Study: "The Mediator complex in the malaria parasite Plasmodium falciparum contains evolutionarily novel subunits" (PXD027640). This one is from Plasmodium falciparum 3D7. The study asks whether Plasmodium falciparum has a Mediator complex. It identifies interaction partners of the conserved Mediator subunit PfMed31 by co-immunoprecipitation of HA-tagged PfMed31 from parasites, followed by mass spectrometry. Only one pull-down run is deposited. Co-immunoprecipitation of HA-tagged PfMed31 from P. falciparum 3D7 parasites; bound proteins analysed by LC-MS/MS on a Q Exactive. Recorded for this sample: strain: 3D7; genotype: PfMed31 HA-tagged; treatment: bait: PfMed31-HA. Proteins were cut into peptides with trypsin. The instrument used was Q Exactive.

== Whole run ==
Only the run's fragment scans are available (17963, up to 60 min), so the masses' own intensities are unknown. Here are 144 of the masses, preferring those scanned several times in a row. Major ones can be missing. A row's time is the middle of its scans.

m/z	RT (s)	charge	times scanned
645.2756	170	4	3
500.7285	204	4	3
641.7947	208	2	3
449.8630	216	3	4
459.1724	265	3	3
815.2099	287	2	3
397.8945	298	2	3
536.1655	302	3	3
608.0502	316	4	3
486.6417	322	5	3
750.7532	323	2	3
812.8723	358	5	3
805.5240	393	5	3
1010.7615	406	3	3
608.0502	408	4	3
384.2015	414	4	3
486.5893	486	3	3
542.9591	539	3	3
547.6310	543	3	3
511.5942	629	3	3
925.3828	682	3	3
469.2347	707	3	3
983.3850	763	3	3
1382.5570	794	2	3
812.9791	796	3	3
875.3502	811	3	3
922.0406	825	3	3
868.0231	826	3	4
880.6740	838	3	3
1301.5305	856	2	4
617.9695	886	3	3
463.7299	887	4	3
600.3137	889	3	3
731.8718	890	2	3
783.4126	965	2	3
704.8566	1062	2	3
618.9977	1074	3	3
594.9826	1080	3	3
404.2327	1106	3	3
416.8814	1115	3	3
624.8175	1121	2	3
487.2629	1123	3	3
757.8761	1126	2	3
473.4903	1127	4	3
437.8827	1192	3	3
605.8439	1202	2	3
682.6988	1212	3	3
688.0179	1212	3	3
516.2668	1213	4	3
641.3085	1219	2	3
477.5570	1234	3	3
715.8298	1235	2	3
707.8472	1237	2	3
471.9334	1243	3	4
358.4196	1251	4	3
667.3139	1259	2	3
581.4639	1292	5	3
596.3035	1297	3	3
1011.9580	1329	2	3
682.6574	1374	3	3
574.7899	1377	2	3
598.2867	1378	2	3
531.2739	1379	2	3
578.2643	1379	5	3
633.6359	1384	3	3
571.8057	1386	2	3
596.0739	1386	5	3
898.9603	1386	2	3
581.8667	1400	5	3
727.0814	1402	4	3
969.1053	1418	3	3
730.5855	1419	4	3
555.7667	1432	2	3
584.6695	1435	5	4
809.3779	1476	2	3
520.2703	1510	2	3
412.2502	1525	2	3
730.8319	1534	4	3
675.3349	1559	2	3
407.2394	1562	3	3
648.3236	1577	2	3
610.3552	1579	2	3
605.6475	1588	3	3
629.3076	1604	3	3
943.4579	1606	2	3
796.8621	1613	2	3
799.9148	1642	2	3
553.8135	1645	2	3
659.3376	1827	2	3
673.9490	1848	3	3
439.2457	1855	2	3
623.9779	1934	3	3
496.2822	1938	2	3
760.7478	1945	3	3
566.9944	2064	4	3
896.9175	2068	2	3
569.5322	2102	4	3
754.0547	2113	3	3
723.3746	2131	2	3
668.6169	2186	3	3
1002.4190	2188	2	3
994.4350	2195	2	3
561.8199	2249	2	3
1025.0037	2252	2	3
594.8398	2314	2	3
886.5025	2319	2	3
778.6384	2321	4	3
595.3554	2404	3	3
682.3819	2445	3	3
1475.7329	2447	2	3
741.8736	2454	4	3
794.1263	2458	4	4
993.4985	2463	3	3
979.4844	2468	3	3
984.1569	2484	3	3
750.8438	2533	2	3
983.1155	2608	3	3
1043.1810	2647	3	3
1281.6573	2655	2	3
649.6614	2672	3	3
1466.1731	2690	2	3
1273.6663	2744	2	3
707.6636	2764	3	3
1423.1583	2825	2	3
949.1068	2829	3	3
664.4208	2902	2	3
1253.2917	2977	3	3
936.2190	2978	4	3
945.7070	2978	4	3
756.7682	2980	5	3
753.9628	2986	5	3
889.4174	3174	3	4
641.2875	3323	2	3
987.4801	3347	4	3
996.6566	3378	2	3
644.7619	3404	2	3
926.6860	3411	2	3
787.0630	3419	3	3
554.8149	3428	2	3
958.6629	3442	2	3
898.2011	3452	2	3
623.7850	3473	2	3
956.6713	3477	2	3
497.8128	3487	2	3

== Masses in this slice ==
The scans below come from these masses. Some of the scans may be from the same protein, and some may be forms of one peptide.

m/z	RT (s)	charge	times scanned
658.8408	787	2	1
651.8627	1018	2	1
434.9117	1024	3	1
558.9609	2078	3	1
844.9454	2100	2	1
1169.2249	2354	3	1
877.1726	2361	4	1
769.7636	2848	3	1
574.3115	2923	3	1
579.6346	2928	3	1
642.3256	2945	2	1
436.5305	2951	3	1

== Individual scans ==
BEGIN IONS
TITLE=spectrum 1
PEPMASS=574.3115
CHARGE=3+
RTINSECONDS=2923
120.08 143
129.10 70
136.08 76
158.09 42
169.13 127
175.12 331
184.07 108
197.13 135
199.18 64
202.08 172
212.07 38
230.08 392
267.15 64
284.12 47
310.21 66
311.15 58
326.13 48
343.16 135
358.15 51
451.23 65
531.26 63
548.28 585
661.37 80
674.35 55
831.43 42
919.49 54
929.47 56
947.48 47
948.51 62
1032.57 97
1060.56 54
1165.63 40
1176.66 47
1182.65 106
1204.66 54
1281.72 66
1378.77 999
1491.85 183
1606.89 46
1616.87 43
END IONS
Likeliest peptide: no reliable match

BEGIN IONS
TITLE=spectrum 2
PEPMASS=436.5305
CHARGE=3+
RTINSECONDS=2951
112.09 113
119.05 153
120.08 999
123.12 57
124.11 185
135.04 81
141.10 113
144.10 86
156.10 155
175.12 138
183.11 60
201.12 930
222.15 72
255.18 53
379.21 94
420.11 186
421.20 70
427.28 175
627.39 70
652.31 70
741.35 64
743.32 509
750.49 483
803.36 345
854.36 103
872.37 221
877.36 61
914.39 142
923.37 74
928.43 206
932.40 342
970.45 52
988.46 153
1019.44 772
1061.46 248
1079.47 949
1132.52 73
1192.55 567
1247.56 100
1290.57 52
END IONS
Likeliest peptide: DIFEIIC(cam)GFR with a calcium ion in place of two protons (+37.947 Da) (unlocalised)
Conf.: 0.90
Source protein: Ribosome biogenesis protein TSR1, putative (PF3D7_1451900, Q8IKV7)
Labelled peaks: immonium R-NH3 112.09; immonium F 120.08; y1 175.12; a2 201.12; y3 379.21; y7-H2O 914.39; y7 932.40; y8-H2O 1061.46; y8 1079.47; y9 1192.55

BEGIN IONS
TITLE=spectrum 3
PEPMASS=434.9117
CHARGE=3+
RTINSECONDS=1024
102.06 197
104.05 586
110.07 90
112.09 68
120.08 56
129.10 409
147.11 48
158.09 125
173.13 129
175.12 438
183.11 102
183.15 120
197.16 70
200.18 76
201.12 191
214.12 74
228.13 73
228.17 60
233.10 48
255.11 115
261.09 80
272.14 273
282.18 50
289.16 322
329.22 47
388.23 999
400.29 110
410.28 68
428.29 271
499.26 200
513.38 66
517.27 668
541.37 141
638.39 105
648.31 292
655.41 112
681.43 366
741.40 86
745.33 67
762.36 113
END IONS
Likeliest peptide: KVTVLNMEVNR
Conf.: 0.99
Source protein: Ribosome biogenesis protein TSR1, putative (PF3D7_1451900, Q8IKV7)
Labelled peaks: immonium E 102.06; immonium M 104.05; immonium R-NH3 112.09; y1-NH3 158.09; int(VT-CO) 173.13; y1 175.12; int(VT-H2O) 183.11; a2 200.18; int(VT) 201.12; int(VN) 214.12; int(LN) 228.13; b2 228.17; int(ME-CO) 233.10; int(ME) 261.09; y2-NH3 272.14; y2 289.16; b3 329.22; y3 388.23; a4 400.29; b4-H2O 410.28; b4 428.29; y4-H2O 499.26; a5 513.38; y4 517.27; b5 541.37; b6-NH3 638.39; y5 648.31; b6 655.41; y6-NH3 745.33; y6 762.36

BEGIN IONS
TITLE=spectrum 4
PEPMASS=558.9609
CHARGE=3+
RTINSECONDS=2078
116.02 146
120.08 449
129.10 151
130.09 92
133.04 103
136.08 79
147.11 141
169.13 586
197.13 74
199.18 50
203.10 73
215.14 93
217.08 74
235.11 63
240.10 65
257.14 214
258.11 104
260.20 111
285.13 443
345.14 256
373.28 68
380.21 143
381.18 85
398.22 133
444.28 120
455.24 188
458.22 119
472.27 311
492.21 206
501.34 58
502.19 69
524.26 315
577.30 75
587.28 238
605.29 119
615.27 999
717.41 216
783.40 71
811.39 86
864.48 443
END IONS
Likeliest peptide: HFIGC(cam)PVFSEQIIK
Conf.: 0.99
Source protein: Ribosome biogenesis protein TSR1, putative (PF3D7_1451900, Q8IKV7)
Labelled peaks: immonium F 120.08; y1-H2O 129.10; y1-NH3 130.09; immonium C(cam) 133.04; y1 147.11; int(PV-CO) 169.13; int(PV) 197.13; int(SE) 217.08; int(FS) 235.11; int(EQ-H2O) 240.10; a2 257.14; int(EQ) 258.11; y2 260.20; b2 285.13; int(SEQ) 345.14; y3 373.28; b3-H2O 380.21; b3 398.22; b4 455.24; int(SEQI) 458.22; int(FSEQ) 492.21; y4 501.34; a5 587.28; b5 615.27; y6 717.41; a7 783.40; b7 811.39; y7 864.48

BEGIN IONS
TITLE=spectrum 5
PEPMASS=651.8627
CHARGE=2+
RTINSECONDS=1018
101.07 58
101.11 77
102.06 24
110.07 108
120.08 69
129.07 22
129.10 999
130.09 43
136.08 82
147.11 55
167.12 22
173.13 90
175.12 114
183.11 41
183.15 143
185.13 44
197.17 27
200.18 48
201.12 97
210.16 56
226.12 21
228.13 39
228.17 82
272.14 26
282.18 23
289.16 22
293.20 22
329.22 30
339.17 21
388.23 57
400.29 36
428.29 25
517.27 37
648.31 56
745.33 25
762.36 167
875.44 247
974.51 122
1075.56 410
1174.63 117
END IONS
Same neutral mass as scan 3, at another charge and at about the same time. Shared peaks include scan 3's b3, b4, y1, y2, y3, y4, y5 and y6.
Likeliest peptide: KVTVLNMEVNR
Conf.: 0.99
Source protein: Ribosome biogenesis protein TSR1, putative (PF3D7_1451900, Q8IKV7)
Labelled peaks: a1 101.11; immonium E 102.06; int(VT-CO) 173.13; y1 175.12; int(VT-H2O) 183.11; a2 200.18; int(VT) 201.12; b2-H2O 210.16; int(LN) 228.13; b2 228.17; y2-NH3 272.14; y2 289.16; b3 329.22; y3 388.23; a4 400.29; b4 428.29; y4 517.27; y5 648.31; y6-NH3 745.33; y6 762.36; y7 875.44; y8 974.51; y9 1075.56; y10 1174.63

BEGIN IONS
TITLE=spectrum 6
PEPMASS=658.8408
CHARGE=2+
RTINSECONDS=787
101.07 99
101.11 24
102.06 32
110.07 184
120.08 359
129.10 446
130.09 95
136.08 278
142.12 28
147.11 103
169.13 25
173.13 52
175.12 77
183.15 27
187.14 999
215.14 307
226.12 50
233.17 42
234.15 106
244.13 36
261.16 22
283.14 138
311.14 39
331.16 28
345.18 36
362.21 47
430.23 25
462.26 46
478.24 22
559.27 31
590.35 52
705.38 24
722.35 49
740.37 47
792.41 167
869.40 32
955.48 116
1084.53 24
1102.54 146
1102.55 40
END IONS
Likeliest peptide: TIFYSDKVESK
Conf.: 0.99
Source protein: Ribosome biogenesis protein TSR1, putative (PF3D7_1451900, Q8IKV7)
Labelled peaks: immonium K 101.11; immonium E 102.06; immonium F 120.08; y1-H2O 129.10; y1-NH3 130.09; immonium Y 136.08; y1 147.11; a2 187.14; b2 215.14; int(IF-CO) 233.17; y2 234.15; int(DK) 244.13; int(IF) 261.16; int(FY-CO) 283.14; int(FY) 311.14; int(SDK) 331.16; y3-H2O 345.18; b3 362.21; int(SDKV) 430.23; y4 462.26; y8^2 478.24; y5 590.35; y6 705.38; y7 792.41; y8 955.48; y9-H2O 1084.53; y9 1102.54

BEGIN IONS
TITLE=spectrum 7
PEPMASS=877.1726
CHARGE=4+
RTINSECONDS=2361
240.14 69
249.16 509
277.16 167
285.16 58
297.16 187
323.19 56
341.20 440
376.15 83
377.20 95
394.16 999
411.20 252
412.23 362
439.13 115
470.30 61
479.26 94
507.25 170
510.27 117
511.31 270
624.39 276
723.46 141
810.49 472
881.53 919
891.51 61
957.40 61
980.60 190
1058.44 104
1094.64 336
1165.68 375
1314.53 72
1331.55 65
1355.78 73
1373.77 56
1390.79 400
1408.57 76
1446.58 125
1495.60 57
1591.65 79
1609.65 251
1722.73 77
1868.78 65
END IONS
Likeliest peptide: TEYIYDC(cam)ITNEHNNFSNPQANVASVIVAHGK
Conf.: 0.90
Source protein: Ribosome biogenesis protein TSR1, putative (PF3D7_1451900, Q8IKV7)
Labelled peaks: int(YI-CO) 249.16; int(YI) 277.16; int(ANV) 285.16; int(PQA) 297.16; y3-H2O 323.19; y3 341.20; b3-H2O 376.15; b3 394.16; int(NPQA) 411.20; y4 412.23; int(YDC(cam)) 439.13; a4 479.26; b4 507.25; int(PQANV) 510.27; y5 511.31; y6 624.39; y7 723.46; y8 810.49; y9 881.53; y10 980.60; y11 1094.64; y12 1165.68; y14-NH3 1373.77; y14 1390.79

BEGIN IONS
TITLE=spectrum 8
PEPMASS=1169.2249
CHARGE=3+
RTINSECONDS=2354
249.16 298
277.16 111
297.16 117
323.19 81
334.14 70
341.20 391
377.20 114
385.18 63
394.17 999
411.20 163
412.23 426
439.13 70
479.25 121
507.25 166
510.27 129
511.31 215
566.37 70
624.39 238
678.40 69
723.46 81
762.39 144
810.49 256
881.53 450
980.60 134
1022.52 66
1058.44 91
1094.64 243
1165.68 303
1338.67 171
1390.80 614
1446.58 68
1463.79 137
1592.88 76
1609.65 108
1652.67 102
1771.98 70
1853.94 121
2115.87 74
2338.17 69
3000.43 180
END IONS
Same neutral mass as scan 7, at another charge and at about the same time. Shared peaks include scan 7's y6, y7, y8, y9, y10, y11, y12 and y14.
Likeliest peptide: TEYIYDC(cam)ITNEHNNFSNPQANVASVIVAHGK
Conf.: 0.90
Source protein: Ribosome biogenesis protein TSR1, putative (PF3D7_1451900, Q8IKV7)
Labelled peaks: int(YI-CO) 249.16; int(YI) 277.16; int(PQA) 297.16; y3-H2O 323.19; y3 341.20; b3 394.17; int(NPQA) 411.20; y4 412.23; int(YDC(cam)) 439.13; a4 479.25; b4 507.25; int(PQANV) 510.27; y5 511.31; y6 624.39; y7 723.46; y8 810.49; y9 881.53; y10 980.60; y11 1094.64; y12 1165.68; y14 1390.80

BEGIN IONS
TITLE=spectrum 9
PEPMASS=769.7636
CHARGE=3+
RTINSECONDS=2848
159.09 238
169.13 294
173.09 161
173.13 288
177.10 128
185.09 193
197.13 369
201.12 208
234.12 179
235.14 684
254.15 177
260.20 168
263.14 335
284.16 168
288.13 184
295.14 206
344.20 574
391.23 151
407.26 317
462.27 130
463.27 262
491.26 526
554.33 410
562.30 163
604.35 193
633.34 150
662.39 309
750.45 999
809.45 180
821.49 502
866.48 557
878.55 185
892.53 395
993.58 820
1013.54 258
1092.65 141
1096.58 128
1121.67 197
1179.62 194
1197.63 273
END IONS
Likeliest peptide: KYVASIFGFTTVTAAPVFFIK
Conf.: 0.99
Source protein: Ribosome biogenesis protein TSR1, putative (PF3D7_1451900, Q8IKV7)
Labelled peaks: int(PV-CO) 169.13; int(TA) 173.09; int(SI-CO) 173.13; int(PV) 197.13; int(SI) 201.12; int(YV-CO) 235.14; y2 260.20; int(YV) 263.14; int(FF) 295.14; int(PVF) 344.20; b3 391.23; y3 407.26; b4 462.27; int(PVFF) 491.26; y4 554.33; int(PVFFI) 604.35; b6 662.39; y6 750.45; b7 809.45; y7 821.49; b8 866.48; y8 892.53; y9 993.58; b9 1013.54; y10 1092.65; b10-H2O 1096.58; b11-H2O 1197.63

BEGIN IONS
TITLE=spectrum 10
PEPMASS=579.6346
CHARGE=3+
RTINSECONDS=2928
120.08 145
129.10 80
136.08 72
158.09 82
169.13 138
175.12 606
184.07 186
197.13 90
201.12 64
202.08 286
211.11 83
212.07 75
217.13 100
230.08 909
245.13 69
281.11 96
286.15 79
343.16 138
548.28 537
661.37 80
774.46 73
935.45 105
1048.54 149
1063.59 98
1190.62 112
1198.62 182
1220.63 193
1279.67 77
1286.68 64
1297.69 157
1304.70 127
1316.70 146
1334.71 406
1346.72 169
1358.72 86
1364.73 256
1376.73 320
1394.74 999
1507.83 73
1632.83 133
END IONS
Likeliest peptide: unknown

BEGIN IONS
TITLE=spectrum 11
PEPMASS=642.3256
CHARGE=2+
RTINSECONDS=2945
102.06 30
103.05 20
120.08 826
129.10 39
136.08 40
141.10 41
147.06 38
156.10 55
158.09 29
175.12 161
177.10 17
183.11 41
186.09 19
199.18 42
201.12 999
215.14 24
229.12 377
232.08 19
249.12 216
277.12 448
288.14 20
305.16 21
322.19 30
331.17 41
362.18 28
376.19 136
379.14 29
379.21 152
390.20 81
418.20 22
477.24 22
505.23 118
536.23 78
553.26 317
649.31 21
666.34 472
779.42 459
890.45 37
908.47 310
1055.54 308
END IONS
Against scan 2, the neutral mass is about 23.93 Da lighter. The peaks in common include that scan's y1 and y3. Moved by the same mass: scan 2's y7 to 908.47, y8 to 1055.54.
Likeliest peptide: DIFEIIC(pam)GFR
Conf.: 0.90
Source protein: Ribosome biogenesis protein TSR1, putative (PF3D7_1451900, Q8IKV7)
Labelled peaks: immonium E 102.06; immonium F 120.08; y1-NH3 158.09; y1 175.12; a2 201.12; b2 229.12; int(C(pam)G) 232.08; int(FE-CO) 249.12; int(FE) 277.12; int(IC(pam)) 288.14; y2-NH3 305.16; y2 322.19; y3-NH3 362.18; b3 376.19; int(C(pam)GF) 379.14; y3 379.21; int(IFE) 390.20; a4 477.24; b4 505.23; y4-NH3 536.23; y4 553.26; y5-NH3 649.31; y5 666.34; y6 779.42; y7-H2O 890.45; y7 908.47; y8 1055.54

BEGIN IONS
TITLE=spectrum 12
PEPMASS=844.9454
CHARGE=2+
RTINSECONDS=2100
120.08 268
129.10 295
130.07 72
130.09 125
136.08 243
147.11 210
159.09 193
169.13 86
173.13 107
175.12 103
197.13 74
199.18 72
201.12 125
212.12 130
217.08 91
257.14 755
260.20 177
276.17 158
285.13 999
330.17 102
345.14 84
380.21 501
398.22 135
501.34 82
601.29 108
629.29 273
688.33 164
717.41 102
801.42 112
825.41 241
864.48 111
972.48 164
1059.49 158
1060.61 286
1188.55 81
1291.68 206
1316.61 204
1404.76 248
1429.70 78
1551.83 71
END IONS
Relative to scan 4, this peptide measures about 14.02 Da heavier. The peaks in common include that scan's b2, b3, y1, y2, y4, y6 and y7. Shifted by that mass: that scan's b5 to 629.29, b7 to 825.41.
Likeliest peptide: HFIGC(pam)PVFSEQIIK
Conf.: 0.75
Other candidates: something else, 0.25
Source protein: Ribosome biogenesis protein TSR1, putative (PF3D7_1451900, Q8IKV7), if the peptide is right
Labelled peaks: immonium F 120.08; y1-H2O 129.10; y1-NH3 130.09; y1 147.11; int(PV-CO) 169.13; int(PV) 197.13; int(SE) 217.08; a2 257.14; y2 260.20; b2 285.13; int(SEQ) 345.14; b3-H2O 380.21; b3 398.22; y4 501.34; a5 601.29; b5 629.29; int(PVFSEQ) 688.33; y6 717.41; b7 825.41; y7 864.48; b8 972.48; y9 1060.61; b10 1188.55; y11 1291.68; b11 1316.61; y12 1404.76; b12 1429.70; y13 1551.83

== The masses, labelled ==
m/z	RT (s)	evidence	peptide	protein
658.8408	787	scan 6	TIFYSDKVESK	Ribosome biogenesis protein TSR1, putative (Q8IKV7)
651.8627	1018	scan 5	KVTVLNMEVNR	Ribosome biogenesis protein TSR1, putative (Q8IKV7)
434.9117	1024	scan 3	KVTVLNMEVNR	Ribosome biogenesis protein TSR1, putative (Q8IKV7)
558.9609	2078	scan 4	HFIGC(cam)PVFSEQIIK	Ribosome biogenesis protein TSR1, putative (Q8IKV7)
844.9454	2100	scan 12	HFIGC(pam)PVFSEQIIK (uncertain)	Ribosome biogenesis protein TSR1, putative (Q8IKV7), if the peptide is right
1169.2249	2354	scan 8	TEYIYDC(cam)ITNEHNNFSNPQANVASVIVAHGK	Ribosome biogenesis protein TSR1, putative (Q8IKV7)
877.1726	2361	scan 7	TEYIYDC(cam)ITNEHNNFSNPQANVASVIVAHGK	Ribosome biogenesis protein TSR1, putative (Q8IKV7)
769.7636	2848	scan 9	KYVASIFGFTTVTAAPVFFIK	Ribosome biogenesis protein TSR1, putative (Q8IKV7)
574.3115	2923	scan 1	no label	-
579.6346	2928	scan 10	no label	-
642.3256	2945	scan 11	DIFEIIC(pam)GFR	Ribosome biogenesis protein TSR1, putative (Q8IKV7)
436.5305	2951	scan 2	DIFEIIC(cam)GFR with a calcium ion in place of two protons (+37.947 Da); the site is not settled	Ribosome biogenesis protein TSR1, putative (Q8IKV7)

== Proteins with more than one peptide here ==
- Scans 2, 3, 4, 5, 6, 7, 8, 9 and 11: 6 peptides of Ribosome biogenesis protein TSR1, putative (PF3D7_1451900, Q8IKV7). These scans cover residues 727-772, 789-809 and 874-904 of its 1029 residues. Scan 12 may belong here too.